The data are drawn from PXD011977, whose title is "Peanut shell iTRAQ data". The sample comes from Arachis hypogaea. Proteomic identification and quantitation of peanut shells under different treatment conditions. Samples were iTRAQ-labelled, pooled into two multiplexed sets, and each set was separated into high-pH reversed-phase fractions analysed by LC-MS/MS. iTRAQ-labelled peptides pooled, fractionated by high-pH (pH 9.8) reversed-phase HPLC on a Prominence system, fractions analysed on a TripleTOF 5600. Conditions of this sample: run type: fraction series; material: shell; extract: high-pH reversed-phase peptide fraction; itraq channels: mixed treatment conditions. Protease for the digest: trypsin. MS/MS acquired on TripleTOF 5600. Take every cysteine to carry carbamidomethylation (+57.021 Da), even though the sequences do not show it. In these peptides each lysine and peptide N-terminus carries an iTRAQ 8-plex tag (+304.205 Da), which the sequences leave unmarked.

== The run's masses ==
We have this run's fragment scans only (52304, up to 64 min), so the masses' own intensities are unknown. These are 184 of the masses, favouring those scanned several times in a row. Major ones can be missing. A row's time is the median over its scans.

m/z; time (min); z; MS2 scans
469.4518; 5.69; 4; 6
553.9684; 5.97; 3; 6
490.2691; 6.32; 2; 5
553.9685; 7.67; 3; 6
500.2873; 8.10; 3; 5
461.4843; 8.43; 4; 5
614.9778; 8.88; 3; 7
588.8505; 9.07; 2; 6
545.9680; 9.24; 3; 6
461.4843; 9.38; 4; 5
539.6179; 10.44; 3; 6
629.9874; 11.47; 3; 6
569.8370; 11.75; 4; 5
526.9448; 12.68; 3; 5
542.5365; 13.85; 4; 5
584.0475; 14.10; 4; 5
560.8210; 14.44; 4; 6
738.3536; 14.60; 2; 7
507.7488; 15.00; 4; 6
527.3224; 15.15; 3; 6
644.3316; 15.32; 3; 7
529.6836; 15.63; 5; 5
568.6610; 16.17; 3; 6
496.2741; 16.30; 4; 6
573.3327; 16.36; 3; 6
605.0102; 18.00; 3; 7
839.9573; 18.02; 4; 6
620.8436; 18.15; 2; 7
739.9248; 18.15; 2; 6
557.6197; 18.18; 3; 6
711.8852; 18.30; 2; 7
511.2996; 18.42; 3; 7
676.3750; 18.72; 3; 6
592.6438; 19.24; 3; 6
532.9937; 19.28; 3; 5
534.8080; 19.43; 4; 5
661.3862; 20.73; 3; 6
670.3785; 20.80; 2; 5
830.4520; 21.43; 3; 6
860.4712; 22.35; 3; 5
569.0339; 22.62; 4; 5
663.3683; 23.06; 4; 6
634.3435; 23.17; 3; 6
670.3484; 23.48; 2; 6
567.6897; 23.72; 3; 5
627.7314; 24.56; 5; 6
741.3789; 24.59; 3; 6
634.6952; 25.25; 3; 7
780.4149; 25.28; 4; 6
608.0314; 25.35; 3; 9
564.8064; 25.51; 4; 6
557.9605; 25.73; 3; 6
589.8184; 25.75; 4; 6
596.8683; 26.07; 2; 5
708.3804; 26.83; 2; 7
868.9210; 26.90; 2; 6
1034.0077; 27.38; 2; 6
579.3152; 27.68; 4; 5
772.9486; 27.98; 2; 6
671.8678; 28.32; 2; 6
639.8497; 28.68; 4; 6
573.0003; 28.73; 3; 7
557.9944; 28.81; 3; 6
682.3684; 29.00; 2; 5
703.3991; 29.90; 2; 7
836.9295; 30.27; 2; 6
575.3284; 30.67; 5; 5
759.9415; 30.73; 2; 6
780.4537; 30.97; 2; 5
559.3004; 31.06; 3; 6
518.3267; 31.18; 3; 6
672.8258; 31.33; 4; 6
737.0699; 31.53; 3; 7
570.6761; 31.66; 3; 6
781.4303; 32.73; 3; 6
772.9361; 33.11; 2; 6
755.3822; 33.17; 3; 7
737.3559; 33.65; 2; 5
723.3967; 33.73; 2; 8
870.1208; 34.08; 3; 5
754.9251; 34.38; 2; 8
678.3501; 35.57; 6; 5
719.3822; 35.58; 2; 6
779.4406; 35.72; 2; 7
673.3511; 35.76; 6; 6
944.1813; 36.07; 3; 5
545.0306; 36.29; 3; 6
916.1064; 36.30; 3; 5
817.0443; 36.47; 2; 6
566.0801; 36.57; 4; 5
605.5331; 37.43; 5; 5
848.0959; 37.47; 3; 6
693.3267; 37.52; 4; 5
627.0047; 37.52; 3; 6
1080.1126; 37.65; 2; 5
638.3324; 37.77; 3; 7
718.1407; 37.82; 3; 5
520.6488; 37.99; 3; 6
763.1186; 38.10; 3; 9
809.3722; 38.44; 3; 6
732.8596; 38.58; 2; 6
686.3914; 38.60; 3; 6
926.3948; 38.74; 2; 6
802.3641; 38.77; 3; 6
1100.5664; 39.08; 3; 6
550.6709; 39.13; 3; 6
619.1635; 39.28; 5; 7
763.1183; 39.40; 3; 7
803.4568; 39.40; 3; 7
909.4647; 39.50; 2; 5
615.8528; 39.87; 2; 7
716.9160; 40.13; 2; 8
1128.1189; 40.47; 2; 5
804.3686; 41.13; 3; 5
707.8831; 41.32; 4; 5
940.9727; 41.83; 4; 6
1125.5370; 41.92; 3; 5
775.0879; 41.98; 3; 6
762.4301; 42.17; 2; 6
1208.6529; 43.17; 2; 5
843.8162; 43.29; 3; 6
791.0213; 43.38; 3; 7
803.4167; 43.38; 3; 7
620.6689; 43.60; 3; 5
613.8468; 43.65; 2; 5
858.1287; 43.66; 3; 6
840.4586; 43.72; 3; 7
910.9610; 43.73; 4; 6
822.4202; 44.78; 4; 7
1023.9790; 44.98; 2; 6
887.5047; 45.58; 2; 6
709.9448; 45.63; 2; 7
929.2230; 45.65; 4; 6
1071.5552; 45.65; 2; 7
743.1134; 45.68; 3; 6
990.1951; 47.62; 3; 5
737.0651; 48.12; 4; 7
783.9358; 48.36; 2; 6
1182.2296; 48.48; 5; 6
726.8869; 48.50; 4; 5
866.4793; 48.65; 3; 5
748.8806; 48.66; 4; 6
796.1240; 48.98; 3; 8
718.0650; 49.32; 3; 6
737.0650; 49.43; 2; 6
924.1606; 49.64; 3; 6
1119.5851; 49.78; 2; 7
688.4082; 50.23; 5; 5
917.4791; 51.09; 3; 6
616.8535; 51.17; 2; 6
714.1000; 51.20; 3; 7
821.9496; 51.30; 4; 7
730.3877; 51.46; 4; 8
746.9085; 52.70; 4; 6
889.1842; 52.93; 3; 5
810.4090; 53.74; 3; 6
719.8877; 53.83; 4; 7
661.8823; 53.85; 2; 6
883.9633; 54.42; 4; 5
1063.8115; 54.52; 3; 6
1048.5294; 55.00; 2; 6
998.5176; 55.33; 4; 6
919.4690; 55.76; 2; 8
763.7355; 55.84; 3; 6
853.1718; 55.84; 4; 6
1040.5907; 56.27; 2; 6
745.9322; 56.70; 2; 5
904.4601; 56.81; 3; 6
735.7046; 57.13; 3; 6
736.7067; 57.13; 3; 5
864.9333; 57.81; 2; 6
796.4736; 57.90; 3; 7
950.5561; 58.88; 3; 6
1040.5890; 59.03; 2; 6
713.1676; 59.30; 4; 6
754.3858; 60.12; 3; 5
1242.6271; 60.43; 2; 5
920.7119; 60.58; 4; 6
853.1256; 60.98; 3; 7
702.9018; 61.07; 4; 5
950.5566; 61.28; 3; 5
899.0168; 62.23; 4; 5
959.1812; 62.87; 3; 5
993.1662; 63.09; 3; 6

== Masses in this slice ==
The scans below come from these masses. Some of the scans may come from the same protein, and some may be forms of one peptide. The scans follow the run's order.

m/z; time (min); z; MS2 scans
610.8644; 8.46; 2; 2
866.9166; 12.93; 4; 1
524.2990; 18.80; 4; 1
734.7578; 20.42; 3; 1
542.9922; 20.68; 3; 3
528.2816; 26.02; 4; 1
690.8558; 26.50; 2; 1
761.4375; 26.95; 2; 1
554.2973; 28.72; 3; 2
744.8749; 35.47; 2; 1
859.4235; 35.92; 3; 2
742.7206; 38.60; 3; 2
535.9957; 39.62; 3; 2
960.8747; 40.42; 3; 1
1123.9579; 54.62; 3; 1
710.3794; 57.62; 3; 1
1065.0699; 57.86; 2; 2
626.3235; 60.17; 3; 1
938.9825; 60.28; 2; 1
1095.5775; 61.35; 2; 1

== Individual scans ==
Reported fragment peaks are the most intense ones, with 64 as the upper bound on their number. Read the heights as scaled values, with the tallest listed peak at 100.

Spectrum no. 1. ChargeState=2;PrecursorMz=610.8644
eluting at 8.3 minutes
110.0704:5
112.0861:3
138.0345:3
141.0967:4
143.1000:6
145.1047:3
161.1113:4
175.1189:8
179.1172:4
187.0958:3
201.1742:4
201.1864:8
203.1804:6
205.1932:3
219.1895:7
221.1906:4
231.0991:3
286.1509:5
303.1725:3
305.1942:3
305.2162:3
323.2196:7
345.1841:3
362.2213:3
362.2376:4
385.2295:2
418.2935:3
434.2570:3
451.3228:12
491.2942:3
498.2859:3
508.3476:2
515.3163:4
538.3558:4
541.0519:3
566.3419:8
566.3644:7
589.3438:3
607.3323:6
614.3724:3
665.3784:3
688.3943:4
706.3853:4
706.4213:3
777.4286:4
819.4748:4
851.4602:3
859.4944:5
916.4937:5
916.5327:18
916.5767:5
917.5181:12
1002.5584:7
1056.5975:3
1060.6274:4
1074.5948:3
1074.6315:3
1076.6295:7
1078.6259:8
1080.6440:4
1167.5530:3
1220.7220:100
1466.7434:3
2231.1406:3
Ion assignments:
  175.1189 y1 +R
  303.1725 y2 +Q
  859.4944 y8
  362.2376 b1 +G
  607.3323 b4 +SAS
  819.4748 b6 +VL
  286.1509 y2-17
  688.3943 b5-18
  1220.7220 parent
  112.0861 immonium R-17
Ranked matches:
* GSASVLVQR: 75%
* another sequence or form: 25%

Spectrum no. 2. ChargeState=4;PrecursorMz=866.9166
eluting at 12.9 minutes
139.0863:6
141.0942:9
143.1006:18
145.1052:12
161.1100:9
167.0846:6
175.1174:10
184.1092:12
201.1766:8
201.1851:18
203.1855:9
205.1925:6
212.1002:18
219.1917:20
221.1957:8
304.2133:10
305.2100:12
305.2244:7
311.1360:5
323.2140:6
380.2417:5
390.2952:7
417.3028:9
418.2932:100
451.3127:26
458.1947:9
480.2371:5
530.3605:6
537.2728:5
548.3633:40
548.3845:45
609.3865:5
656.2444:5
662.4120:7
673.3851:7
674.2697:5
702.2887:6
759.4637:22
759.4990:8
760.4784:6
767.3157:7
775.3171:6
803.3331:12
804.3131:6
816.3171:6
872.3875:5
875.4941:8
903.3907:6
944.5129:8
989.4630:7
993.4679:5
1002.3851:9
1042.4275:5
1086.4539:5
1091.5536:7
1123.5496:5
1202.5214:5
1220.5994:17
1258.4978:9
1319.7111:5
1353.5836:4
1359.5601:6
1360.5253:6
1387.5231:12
Ion assignments:
  451.3127 y1 +K
  548.3633 y2 +P
  662.4120 y3 +N
  759.4637 y4 +P
  380.2417 y4^2+
  418.2932 b1 +L
  875.4941 b6
  1091.5536 b8 +SE
  1220.5994 b9 +E
  1353.5836 b23^2+
  530.3605 y2-18
  944.5129 b7-18
  390.2952 a1
  305.2100 intact tag
Ranked matches:
* LPGSSESEEVGNVDNREEGDDGEPNPK: 90%

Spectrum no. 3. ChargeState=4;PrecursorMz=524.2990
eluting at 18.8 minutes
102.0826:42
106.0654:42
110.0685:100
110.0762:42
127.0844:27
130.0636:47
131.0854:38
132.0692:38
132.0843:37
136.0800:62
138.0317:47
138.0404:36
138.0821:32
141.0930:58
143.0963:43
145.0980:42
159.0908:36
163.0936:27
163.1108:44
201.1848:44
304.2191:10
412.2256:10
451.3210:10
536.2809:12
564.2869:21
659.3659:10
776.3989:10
Ion assignments: -
Ranked matches: no peptide assigned

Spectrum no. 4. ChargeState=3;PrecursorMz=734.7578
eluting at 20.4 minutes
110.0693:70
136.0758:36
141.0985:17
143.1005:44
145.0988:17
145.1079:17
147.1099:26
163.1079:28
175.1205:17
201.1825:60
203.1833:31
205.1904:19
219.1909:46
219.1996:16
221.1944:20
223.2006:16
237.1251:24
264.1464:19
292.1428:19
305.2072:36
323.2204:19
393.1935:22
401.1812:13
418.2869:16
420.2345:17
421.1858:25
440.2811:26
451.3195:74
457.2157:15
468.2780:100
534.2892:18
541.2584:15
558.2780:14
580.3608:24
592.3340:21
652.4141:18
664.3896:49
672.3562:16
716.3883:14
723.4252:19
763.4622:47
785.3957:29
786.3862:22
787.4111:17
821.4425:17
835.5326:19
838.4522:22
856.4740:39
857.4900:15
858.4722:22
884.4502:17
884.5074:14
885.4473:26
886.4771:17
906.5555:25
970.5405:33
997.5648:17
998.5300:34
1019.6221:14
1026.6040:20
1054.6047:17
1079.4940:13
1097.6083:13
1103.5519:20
Ion assignments:
  451.3195 y1 +K
  580.3608 y2 +E
  835.5326 y5 +GVV
  906.5555 y6 +A
  1019.6221 y7 +I
  468.2780 b1 +Y
  664.3896 b3 +PV
  763.4622 b4 +V
  1054.6047 b7 +PGH
  592.3340 b8^2+ +E
  440.2811 a1
  1026.6040 a7
  292.1428 int PGH
  421.1858 int PGHE
  110.0693 immonium H
  136.0758 immonium Y
Ranked matches:
* YPVVPGHEIAGVVEK: 99%

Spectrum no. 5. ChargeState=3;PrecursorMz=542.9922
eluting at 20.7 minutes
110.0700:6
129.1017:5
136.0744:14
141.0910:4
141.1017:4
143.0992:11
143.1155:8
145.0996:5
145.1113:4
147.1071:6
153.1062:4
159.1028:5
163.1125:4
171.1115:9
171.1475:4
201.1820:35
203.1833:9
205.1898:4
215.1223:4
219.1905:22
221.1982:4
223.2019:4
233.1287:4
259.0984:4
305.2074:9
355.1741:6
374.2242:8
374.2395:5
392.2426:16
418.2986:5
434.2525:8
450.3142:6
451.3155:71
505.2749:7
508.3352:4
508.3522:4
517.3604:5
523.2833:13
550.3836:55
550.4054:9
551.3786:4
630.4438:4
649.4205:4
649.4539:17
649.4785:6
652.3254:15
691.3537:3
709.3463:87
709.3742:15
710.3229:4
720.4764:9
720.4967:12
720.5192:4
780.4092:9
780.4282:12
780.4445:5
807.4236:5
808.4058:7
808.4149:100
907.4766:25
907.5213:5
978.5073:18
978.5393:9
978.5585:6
Ion assignments:
  451.3155 y1 +K
  550.3836 y2 +V
  649.4539 y3 +V
  392.2426 b1 +S
  523.2833 b2 +M
  652.3254 b3 +E
  709.3463 b4 +G
  808.4149 b5 +V
  907.4766 b6 +V
  505.2749 b2-18
  143.1155 int VA-28
  171.1115 int VA
Ranked matches:
* SMEGVVAVVK: 99%

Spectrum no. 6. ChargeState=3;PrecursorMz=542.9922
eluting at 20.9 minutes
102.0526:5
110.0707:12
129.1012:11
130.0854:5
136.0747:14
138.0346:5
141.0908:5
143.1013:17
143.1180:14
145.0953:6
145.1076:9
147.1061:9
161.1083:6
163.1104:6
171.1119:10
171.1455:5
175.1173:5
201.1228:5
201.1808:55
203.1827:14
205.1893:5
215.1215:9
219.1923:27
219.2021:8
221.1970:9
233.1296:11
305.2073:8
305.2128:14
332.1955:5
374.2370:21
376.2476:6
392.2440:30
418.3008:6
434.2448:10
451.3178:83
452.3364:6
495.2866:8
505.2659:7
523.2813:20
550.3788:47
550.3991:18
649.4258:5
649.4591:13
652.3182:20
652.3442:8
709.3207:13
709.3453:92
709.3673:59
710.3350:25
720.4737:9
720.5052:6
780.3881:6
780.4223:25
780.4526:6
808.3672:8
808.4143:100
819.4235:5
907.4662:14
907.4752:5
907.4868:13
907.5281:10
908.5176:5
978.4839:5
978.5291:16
The same precursor as scan 5 and at about the same time. Shared peaks include scan 5's b2, b3, b4, b5, b6, y1, y2 and y3.
Ion assignments:
  451.3178 y1 +K
  550.3788 y2 +V
  649.4591 y3 +V
  720.5052 y4 +A
  392.2440 b1 +S
  523.2813 b2 +M
  652.3182 b3 +E
  709.3453 b4 +G
  808.4143 b5 +V
  907.4868 b6 +V
  978.5291 b7 +A
  505.2659 b2-18
  495.2866 a2
  780.4223 a5
  143.1180 int VA-28
  171.1119 int VA
  305.2128 intact tag
Ranked matches:
* SMEGVVAVVK: 99%

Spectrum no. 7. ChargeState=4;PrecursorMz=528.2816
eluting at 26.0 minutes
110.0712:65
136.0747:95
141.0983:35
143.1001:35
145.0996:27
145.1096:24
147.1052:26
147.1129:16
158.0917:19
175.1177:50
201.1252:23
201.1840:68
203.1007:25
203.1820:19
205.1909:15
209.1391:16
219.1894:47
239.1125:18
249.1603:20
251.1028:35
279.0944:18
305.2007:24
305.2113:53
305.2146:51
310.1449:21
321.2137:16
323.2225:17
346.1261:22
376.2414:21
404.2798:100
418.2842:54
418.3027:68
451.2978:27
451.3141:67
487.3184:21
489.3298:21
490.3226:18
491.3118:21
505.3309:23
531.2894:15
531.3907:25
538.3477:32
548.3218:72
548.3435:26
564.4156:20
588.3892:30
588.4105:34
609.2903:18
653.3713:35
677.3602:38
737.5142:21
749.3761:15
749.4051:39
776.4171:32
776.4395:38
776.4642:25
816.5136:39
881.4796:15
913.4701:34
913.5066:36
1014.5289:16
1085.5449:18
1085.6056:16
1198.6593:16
Ion assignments:
  175.1177 y1 +R
  548.3218 y4 +PIY
  677.3602 y5 +E
  776.4395 y6 +V
  913.5066 y7 +H
  1014.5289 y8 +T
  1198.6593 y10 +IA
  404.2798 b1 +V
  505.3309 b2 +T
  749.4051 b4 +ED
  158.0917 y1-17
  531.2894 y4-17
  487.3184 b2-18
  346.1261 int TED
  110.0712 immonium H
  136.0747 immonium Y
  305.2146 intact tag
Ranked matches:
* VTEDYIATHVEPIYR: 99%

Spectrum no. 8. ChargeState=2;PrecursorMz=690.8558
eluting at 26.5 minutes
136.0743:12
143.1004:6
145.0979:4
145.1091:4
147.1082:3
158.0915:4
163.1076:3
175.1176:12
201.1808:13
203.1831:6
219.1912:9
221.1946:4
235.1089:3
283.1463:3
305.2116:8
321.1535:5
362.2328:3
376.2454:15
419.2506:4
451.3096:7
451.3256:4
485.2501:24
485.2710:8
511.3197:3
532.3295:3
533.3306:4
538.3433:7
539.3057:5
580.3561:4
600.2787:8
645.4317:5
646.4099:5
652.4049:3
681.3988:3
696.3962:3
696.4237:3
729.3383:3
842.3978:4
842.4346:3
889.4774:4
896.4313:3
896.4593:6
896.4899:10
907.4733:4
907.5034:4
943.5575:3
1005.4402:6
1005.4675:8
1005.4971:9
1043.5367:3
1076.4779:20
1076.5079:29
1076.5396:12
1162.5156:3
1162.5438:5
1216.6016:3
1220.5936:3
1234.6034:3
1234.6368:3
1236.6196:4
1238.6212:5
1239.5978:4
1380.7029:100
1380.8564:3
Ion assignments:
  175.1176 y1 +R
  485.2501 y3 +FY
  600.2787 y4 +D
  842.3978 y6 +LE
  1005.4675 y7 +Y
  376.2454 b1 +A
  539.3057 b2 +Y
  652.4049 b3 +L
  896.4593 b5 +ED
  1043.5367 b6 +F
  158.0915 y1-17
  321.1535 y2-17
  511.3197 a2
  1380.7029 parent
  136.0743 immonium Y
  305.2116 intact tag
Ranked matches:
* AYLEDFYR: 99%

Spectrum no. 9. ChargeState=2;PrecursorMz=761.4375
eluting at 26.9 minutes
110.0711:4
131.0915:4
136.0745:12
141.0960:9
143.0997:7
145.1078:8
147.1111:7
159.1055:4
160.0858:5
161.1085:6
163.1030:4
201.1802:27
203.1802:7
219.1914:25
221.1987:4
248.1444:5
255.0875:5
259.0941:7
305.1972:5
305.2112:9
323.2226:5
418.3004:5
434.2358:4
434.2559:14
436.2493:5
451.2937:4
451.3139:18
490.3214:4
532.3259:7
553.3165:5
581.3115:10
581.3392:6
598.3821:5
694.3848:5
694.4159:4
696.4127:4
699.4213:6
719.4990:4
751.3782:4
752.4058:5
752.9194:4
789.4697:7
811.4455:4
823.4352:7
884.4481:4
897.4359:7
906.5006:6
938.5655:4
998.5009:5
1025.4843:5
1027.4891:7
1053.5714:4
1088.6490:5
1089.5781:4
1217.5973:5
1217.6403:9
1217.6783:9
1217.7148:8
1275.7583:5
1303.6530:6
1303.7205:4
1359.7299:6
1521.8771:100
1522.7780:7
Ion assignments:
  451.3139 y1 +K
  598.3821 y2 +F
  699.4213 y3 +T
  1088.6490 y6 +FLE
  434.2559 b1 +E
  581.3115 b2 +F
  694.4159 b3 +L
  823.4352 b4 +E
  811.4455 y4-17
  906.5006 b5-18
  1053.5714 b6-18
  553.3165 a2
  752.9194 parent-17^2+
  305.2112 intact tag
Ranked matches:
* EFLETFK: 90%

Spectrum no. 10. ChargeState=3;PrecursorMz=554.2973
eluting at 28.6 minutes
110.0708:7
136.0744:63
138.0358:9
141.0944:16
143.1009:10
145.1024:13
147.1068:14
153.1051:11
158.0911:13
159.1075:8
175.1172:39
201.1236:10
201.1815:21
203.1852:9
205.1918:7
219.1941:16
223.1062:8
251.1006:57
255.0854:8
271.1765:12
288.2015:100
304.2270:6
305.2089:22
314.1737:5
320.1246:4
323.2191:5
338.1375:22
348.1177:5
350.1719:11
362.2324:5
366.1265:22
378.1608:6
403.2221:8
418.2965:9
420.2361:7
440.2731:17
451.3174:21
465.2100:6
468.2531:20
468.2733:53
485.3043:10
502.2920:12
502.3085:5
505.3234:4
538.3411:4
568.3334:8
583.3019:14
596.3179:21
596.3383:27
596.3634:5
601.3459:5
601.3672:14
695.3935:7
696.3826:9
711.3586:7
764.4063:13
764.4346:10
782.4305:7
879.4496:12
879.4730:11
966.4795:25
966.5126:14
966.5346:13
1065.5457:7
Ion assignments: -
Ranked matches: no peptide assigned

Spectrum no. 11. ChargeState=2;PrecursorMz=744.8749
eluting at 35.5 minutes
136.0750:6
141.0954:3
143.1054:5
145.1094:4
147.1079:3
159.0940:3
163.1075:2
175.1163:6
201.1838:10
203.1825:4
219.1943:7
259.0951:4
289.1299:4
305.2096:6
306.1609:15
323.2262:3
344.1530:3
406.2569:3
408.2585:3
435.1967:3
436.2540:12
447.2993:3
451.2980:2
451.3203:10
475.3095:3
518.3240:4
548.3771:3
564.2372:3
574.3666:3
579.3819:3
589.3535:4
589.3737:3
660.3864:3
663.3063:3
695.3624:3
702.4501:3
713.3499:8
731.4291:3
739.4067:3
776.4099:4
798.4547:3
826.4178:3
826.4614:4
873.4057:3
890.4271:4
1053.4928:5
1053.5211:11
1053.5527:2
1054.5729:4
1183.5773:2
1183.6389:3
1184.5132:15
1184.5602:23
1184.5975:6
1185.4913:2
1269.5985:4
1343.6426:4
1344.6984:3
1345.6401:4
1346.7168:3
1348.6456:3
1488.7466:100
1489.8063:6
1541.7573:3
Ion assignments:
  175.1163 y1 +R
  306.1609 y2 +M
  435.1967 y3 +E
  564.2372 y4 +E
  663.3063 y5 +V
  890.4271 y7 +NL
  1053.4928 y8 +Y
  436.2540 b1 +M
  713.3499 b3 +YN
  826.4178 b4 +L
  1183.5773 b7 +VEE
  289.1299 y2-17
  873.4057 y7-17
  408.2585 a1
  136.0750 immonium Y
  305.2096 intact tag
Ranked matches:
* MYNLVEEMR: 99%

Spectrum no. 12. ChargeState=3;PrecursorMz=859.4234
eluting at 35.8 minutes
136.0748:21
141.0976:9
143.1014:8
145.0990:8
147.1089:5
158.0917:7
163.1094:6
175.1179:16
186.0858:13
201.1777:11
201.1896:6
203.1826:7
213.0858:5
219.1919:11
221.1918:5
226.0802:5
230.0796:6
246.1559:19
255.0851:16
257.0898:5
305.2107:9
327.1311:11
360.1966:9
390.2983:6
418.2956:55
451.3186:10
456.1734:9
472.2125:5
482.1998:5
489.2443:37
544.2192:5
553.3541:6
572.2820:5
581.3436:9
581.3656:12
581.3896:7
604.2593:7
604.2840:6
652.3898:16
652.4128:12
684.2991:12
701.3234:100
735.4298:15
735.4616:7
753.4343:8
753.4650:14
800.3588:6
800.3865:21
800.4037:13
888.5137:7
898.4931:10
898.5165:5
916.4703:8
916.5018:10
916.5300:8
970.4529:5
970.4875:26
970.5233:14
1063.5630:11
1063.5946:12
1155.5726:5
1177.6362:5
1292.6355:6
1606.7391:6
Ion assignments:
  175.1179 y1 +R
  246.1559 y2 +A
  489.2443 y4 +NE
  604.2593 y5 +D
  701.3234 y6 +P
  800.3865 y7 +V
  970.4875 y9 +GL
  1155.5726 y11 +NA
  418.2956 b1 +I
  581.3656 b2 +Y
  652.3898 b3 +A
  753.4343 b4 +T
  916.5018 b5 +Y
  1063.5630 b6 +F
  1177.6362 b8 +GG
  1292.6355 b9 +D
  1606.7391 b12 +ENA
  158.0917 y1-17
  472.2125 y4-17
  684.2991 y6-17
  735.4298 b4-18
  898.4931 b5-18
  390.2983 a1
  553.3541 a2
  888.5137 a5
  186.0858 int NA
  213.0858 int PD
  456.1734 int PDNE
  136.0748 immonium Y
  305.2107 intact tag
Ranked matches:
* IYATYFGGDENAGLVPDNEAR: 99%

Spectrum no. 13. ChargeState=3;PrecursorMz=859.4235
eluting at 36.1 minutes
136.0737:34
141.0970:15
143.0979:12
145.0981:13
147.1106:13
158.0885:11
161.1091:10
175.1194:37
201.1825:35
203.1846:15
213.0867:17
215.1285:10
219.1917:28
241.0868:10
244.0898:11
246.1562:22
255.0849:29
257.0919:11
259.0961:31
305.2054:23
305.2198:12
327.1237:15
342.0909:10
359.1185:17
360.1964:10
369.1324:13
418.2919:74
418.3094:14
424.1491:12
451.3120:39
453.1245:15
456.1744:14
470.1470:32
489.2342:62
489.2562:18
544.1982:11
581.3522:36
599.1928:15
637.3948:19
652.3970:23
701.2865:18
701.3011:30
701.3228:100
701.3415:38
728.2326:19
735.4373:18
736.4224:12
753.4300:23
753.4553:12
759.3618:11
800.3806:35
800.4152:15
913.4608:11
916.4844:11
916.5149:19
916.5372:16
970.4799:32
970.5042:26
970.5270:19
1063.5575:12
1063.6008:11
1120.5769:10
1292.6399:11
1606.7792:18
The same precursor as scan 12 and at about the same time. The peaks in common include scan 12's b6, b9, y1, y2, y4, y6, y7 and y9.
Ion assignments:
  175.1194 y1 +R
  246.1562 y2 +A
  489.2342 y4 +NE
  701.3228 y6 +PD
  800.3806 y7 +V
  913.4608 y8 +L
  970.5042 y9 +G
  418.2919 b1 +I
  581.3522 b2 +Y
  652.3970 b3 +A
  753.4553 b4 +T
  916.5149 b5 +Y
  1063.5575 b6 +F
  1120.5769 b7 +G
  1292.6399 b9 +GD
  1606.7792 b12 +ENA
  735.4373 b4-18
  213.0867 int PD
  244.0898 int EN
  359.1185 int DEN
  456.1744 int PDNE
  136.0737 immonium Y
Ranked matches:
* IYATYFGGDENAGLVPDNEAR: 99%

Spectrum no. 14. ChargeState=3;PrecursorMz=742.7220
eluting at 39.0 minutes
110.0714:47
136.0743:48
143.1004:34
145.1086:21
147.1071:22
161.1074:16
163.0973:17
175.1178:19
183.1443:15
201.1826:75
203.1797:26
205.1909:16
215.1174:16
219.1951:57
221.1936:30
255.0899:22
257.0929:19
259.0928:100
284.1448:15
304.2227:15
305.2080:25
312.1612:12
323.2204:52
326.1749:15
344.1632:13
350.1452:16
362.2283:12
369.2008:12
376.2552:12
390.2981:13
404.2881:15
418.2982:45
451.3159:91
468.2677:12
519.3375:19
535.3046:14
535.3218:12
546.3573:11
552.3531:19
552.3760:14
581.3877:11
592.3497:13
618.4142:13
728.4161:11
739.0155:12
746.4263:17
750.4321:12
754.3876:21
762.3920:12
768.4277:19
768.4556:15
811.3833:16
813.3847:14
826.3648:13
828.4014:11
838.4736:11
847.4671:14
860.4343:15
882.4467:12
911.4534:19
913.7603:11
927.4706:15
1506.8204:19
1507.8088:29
Ion assignments: -
Ranked matches: unknown

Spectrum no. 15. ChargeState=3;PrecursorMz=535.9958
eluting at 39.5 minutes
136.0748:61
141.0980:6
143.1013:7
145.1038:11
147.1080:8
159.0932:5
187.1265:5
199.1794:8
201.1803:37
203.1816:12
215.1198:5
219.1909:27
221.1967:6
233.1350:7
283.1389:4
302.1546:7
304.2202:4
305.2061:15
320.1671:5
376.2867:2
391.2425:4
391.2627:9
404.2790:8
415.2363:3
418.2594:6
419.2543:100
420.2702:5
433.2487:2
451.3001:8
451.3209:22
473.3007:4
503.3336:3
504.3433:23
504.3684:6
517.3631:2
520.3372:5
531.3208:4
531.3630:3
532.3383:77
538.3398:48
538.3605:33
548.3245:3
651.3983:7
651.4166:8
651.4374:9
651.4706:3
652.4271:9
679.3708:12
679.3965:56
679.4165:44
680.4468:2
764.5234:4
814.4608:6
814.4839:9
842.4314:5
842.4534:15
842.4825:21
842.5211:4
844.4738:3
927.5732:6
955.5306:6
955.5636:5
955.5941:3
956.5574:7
Ion assignments:
  451.3209 y1 +K
  538.3605 y2 +S
  651.4374 y3 +I
  764.5234 y4 +L
  927.5732 y5 +Y
  419.2543 b1 +N
  532.3383 b2 +I
  679.4165 b3 +F
  842.4825 b4 +Y
  955.5636 b5 +L
  520.3372 y2-18
  391.2627 a1
  504.3433 a2
  651.4166 a3
  814.4839 a4
  136.0748 immonium Y
Ranked matches:
* NIFYLISK: 99%

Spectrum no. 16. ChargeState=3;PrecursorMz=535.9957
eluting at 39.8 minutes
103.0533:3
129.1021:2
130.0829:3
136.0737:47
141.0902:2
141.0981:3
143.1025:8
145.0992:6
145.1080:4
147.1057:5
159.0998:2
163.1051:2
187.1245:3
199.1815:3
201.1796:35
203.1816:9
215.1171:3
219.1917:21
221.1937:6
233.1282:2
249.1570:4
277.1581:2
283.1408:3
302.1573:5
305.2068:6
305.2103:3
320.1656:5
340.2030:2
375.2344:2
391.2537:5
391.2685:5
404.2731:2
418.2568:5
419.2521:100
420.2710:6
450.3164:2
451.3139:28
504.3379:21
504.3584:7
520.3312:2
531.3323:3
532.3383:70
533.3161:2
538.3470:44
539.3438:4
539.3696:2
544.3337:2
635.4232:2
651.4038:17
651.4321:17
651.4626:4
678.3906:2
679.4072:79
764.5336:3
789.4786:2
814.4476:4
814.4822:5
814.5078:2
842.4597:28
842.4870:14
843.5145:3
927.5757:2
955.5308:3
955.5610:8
The same precursor as scan 15 and at about the same time. Shared peaks include that scan's b1, b2, b3, b5, y1, y2, y3 and y5.
Ion assignments:
  451.3139 y1 +K
  538.3470 y2 +S
  651.4321 y3 +I
  927.5757 y5 +YL
  419.2521 b1 +N
  532.3383 b2 +I
  679.4072 b3 +F
  842.4597 b4 +Y
  955.5610 b5 +L
  520.3312 y2-18
  391.2537 a1
  504.3379 a2
  651.4038 a3
  136.0737 immonium Y
  305.2103 intact tag
Ranked matches:
* NIFYLISK: 99%

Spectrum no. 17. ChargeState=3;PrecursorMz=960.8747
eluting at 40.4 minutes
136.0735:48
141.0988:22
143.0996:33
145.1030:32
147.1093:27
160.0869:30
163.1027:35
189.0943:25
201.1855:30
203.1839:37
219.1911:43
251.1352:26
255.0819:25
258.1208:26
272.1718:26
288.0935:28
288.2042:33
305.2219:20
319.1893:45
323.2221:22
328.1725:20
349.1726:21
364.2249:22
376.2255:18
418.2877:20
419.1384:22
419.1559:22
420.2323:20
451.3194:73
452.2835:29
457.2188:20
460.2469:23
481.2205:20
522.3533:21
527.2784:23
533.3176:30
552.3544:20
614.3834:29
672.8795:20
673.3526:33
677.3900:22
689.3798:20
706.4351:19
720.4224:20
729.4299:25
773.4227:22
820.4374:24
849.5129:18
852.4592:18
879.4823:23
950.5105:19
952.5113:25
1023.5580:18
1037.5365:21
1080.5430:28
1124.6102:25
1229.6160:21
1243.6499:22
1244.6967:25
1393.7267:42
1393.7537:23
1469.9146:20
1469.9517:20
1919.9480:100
Ion assignments:
  451.3194 y1 +K
  522.3533 y2 +A
  706.4351 y4 +PS
  952.5113 y6 +MD
  1023.5580 y7 +A
  773.4227 y19^3+
  677.3900 b3 +RTD
  689.3798 b10^2+
Ranked matches:
* RTDVLSAWSGIRPLAMDPSAK with an M+1 precursor: 70%
* another sequence or form: 30%

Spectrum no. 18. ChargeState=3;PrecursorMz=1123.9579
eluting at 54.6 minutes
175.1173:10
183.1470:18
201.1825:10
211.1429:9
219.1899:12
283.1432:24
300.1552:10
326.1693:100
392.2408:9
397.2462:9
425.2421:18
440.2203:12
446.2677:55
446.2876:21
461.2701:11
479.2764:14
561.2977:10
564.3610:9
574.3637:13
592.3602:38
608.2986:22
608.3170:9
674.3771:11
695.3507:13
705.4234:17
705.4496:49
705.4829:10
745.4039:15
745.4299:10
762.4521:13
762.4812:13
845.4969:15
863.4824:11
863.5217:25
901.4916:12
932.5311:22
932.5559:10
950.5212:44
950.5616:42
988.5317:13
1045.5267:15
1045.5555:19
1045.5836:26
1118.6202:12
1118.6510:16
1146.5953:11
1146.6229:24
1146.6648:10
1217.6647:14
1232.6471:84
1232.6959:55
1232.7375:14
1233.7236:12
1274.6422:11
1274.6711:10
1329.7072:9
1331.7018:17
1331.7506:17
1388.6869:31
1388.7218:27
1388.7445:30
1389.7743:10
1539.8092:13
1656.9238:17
Ion assignments:
  175.1173 y1 +R
  446.2677 y4 +AVT
  561.2977 y5 +D
  674.3771 y6 +L
  745.4299 y7 +A
  988.5317 y10 +SGV
  1045.5555 y11 +G
  1146.6229 y12 +T
  1217.6647 y13 +A
  1274.6711 y14 +G
  1331.7018 y15 +G
  1388.7218 y16 +G
  1389.7743 y30^2+
  392.2408 b1 +S
  479.2764 b2 +S
  592.3602 b3 +L
  705.4496 b4 +I
  762.4521 b5 +G
  863.5217 b6 +T
  950.5616 b7 +S
  1118.6510 b9 +PA
  1232.6959 b10 +N
  1329.7072 b11 +P
  1656.9238 b14 +LDV
  461.2701 b2-18
  845.4969 b6-18
  932.5311 b7-18
  1539.8092 b13-18
  564.3610 a3
  211.1429 int PL
  283.1432 int PAN
  300.1552 int ALD
  326.1693 int PLD
  425.2421 int PLDV
Ranked matches:
* SSLIGTSPANPLDVLVIGGGATGSGVALDAVTR: 99%

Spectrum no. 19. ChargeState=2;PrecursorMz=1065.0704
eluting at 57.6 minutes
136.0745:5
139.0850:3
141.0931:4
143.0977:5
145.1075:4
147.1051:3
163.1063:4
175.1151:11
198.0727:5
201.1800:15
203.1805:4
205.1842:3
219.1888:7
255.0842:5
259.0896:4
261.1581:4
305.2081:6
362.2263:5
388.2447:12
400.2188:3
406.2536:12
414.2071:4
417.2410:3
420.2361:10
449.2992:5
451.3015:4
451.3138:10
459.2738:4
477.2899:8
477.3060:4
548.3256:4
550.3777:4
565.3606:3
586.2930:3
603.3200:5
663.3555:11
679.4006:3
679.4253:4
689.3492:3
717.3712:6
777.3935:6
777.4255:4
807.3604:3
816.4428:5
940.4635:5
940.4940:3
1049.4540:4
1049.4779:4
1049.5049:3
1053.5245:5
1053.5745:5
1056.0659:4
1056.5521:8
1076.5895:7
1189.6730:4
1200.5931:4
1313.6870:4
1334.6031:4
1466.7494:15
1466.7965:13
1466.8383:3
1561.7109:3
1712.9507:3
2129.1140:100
Ion assignments:
  175.1151 y1 +R
  417.2410 y3 +LE
  603.3200 y4 +W
  717.3712 y5 +N
  816.4428 y6 +V
  1076.5895 y8 +FL
  1189.6730 y9 +L
  1466.7965 y11 +NY
  406.2536 b1 +T
  477.2899 b2 +A
  548.3256 b3 +A
  663.3555 b4 +D
  777.3935 b5 +N
  940.4635 b6 +Y
  1053.5245 b7 +L
  1200.5931 b8 +F
  1313.6870 b9 +L
  400.2188 y3-17
  586.2930 y4-17
  459.2738 b2-18
  449.2992 a2
  1056.0659 parent-18^2+
  1056.5521 parent-17^2+
  2129.1140 parent
  414.2071 int NWL
  136.0745 immonium Y
  305.2081 intact tag
Ranked matches:
* TAADNYLFLVNWLER: 99%

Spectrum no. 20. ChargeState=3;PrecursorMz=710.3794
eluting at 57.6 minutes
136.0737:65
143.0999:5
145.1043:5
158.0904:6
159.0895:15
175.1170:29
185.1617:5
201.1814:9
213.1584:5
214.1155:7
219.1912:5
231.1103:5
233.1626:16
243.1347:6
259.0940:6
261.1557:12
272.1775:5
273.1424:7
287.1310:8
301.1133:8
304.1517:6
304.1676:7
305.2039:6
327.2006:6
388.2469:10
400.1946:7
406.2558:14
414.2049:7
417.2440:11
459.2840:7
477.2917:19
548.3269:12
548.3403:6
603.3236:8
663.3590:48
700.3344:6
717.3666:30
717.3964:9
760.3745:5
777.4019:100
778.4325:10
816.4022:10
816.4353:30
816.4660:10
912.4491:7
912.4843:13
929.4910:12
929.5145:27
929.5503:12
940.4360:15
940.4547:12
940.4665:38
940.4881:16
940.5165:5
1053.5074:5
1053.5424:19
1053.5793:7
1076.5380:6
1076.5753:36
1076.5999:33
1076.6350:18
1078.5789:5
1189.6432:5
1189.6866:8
Same neutral mass as scan 19, at another charge and at about the same time. Recurring here: scan 19's b7, y1, y3, y4, y5, y6, y8 and y9.
Ion assignments:
  175.1170 y1 +R
  304.1676 y2 +E
  417.2440 y3 +L
  603.3236 y4 +W
  717.3666 y5 +N
  816.4353 y6 +V
  929.5145 y7 +L
  1076.5999 y8 +F
  1189.6866 y9 +L
  406.2558 b1 +T
  477.2917 b2 +A
  548.3403 b3 +A
  663.3590 b4 +D
  777.4019 b5 +N
  940.4665 b6 +Y
  1053.5424 b7 +L
  158.0904 y1-17
  287.1310 y2-17
  700.3344 y5-17
  912.4843 y7-17
  459.2840 b2-18
  760.3745 b5-17
  213.1584 int LV
  243.1347 int LE
  301.1133 int ADN
  327.2006 int LVN
  400.1946 int VNW
  136.0737 immonium Y
  159.0895 immonium W
Ranked matches:
* TAADNYLFLVNWLER: 99%

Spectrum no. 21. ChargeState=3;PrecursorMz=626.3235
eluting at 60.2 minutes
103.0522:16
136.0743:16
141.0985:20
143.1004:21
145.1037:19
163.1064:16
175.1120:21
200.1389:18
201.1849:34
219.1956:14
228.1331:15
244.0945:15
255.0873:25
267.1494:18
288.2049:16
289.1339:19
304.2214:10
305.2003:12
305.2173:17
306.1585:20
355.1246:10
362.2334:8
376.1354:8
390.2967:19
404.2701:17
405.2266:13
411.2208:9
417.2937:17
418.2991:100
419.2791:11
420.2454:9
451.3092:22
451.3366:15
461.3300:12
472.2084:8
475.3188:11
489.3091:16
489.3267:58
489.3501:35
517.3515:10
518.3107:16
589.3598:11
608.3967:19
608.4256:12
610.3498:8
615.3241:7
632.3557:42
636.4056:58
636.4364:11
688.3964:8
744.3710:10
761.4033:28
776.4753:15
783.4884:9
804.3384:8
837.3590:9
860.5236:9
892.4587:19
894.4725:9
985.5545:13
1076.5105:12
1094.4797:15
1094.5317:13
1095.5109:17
Ion assignments:
  306.1585 y2 +MR
  405.2266 y3 +V
  518.3107 y4 +L
  632.3557 y5 +N
  761.4033 y6 +E
  1094.4797 y9 +SDM
  418.2991 b1 +L
  489.3267 b2 +A
  636.4056 b3 +F
  289.1339 y2-17
  615.3241 y5-17
  744.3710 y6-17
  390.2967 a1
  461.3300 a2
  608.3967 a3
Ranked matches:
* LAFFSDMENLVMR: 99%

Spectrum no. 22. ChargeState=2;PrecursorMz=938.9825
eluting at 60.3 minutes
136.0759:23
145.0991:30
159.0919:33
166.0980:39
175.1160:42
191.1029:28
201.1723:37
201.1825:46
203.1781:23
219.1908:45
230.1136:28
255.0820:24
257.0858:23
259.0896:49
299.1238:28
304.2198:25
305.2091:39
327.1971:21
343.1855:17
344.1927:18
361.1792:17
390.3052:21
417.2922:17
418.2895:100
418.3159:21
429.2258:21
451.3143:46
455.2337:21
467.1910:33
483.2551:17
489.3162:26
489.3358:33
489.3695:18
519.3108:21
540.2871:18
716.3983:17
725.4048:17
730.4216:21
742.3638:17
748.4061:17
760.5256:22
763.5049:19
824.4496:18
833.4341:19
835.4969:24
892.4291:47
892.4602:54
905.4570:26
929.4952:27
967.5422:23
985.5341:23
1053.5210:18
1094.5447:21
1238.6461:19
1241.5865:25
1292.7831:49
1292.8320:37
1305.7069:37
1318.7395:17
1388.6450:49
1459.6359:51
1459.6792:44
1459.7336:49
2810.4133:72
Ion assignments:
  175.1160 y1 +R
  892.4291 y7
  1241.5865 y10 +FSD
  1388.6450 y11 +F
  1459.6792 y12 +A
  418.2895 b1 +L
  489.3358 b2 +A
  985.5341 b6
  390.3052 a1
Ranked matches:
* LAFFSDMENLVMR: 90%

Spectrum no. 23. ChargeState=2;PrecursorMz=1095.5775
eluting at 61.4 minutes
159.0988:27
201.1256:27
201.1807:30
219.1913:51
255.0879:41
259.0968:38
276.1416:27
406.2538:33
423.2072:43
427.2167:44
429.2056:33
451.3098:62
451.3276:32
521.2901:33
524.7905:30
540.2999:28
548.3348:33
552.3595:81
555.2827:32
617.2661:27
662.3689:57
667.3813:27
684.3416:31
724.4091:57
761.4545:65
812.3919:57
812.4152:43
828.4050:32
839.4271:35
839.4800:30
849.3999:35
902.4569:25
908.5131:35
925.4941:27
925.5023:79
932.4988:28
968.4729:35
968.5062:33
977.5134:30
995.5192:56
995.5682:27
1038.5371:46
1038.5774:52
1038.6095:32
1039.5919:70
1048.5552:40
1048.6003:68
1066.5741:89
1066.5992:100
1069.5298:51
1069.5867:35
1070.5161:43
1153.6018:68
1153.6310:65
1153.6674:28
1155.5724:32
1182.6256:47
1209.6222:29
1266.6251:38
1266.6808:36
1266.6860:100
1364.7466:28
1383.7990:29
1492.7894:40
Ion assignments:
  406.2538 b1 +T
  548.3348 b3 +AA
  662.3689 b4 +N
  761.4545 b5 +V
  908.5131 b6 +F
  1066.5741 b8 +SA
  1492.7894 b12
  201.1256 y2-18
  1048.5552 b8-18
Ranked matches:
* TAANVFSAPSLEQFFGSI: 90%

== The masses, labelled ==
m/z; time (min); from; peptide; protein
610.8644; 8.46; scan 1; GSASVLVQR (uncertain); D-2-hydroxyglutarate dehydrogenase (A0A444WRD4), if the peptide is right
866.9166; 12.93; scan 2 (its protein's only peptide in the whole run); LPGSSESEEVGNVDNREEGDDGEPNPK; WRKY domain-containing protein (A0A444ZPU5) (rests on one peptide)
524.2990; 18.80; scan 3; unknown; -
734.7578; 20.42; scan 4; YPVVPGHEIAGVVEK; Enoyl reductase (ER) domain-containing protein (A0A444ZWU7)
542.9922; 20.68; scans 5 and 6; SMEGVVAVVK; O-fucosyltransferase family protein (A0A444XBP1)
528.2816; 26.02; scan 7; VTEDYIATHVEPIYR; O-fucosyltransferase family protein (A0A444XBP1)
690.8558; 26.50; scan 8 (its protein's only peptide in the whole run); AYLEDFYR; V-type proton ATPase subunit (A0A444ZQB2) (rests on one peptide)
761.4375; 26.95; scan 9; EFLETFK; Glycerol-3-phosphate dehydrogenase (A0A445AH56)
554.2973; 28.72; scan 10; unknown; -
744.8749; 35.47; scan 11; MYNLVEEMR; D-2-hydroxyglutarate dehydrogenase (A0A444WRD4)
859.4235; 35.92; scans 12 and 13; IYATYFGGDENAGLVPDNEAR; a variant or close relative of Alanine--tRNA ligase (A0A445A7V3)
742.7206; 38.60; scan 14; unknown; -
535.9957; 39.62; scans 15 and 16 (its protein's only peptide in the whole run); NIFYLISK; H(+)-transporting two-sector ATPase (A0A444XZF6) (rests on one peptide)
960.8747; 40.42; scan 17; RTDVLSAWSGIRPLAMDPSAK with an M+1 precursor (uncertain); Glycerol-3-phosphate dehydrogenase (A0A445AH56), if the peptide is right
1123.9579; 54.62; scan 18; SSLIGTSPANPLDVLVIGGGATGSGVALDAVTR; Glycerol-3-phosphate dehydrogenase (A0A445AH56)
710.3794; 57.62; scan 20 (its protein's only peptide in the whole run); TAADNYLFLVNWLER; Carboxypeptidase (A0A445E1T5) (rests on one peptide)
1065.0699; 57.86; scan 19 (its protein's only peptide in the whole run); TAADNYLFLVNWLER; Carboxypeptidase (A0A445E1T5) (rests on one peptide)
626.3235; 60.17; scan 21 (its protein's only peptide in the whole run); LAFFSDMENLVMR; SWI/SNF complex subunit SWI3D (A0A445E3M2) (rests on one peptide)
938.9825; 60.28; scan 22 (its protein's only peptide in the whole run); LAFFSDMENLVMR; SWI/SNF complex subunit SWI3D (A0A445E3M2) (rests on one peptide)
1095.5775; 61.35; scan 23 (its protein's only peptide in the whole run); TAANVFSAPSLEQFFGSI; Peroxisome biogenesis protein 22 (A0A445BWW0) (rests on one peptide)

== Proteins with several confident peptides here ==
- Scans 5, 6 and 7: 2 peptides of O-fucosyltransferase family protein (Ahy_B09g094593, A0A444XBP1). These scans cover residues 146-155 and 175-189 of its 442 residues.
- Scans 9 and 18: 2 peptides of Glycerol-3-phosphate dehydrogenase (Ahy_B02g059705, A0A445AH56). These scans cover residues 66-98 and 613-619 of its 632 residues. Scan 17 may belong here too.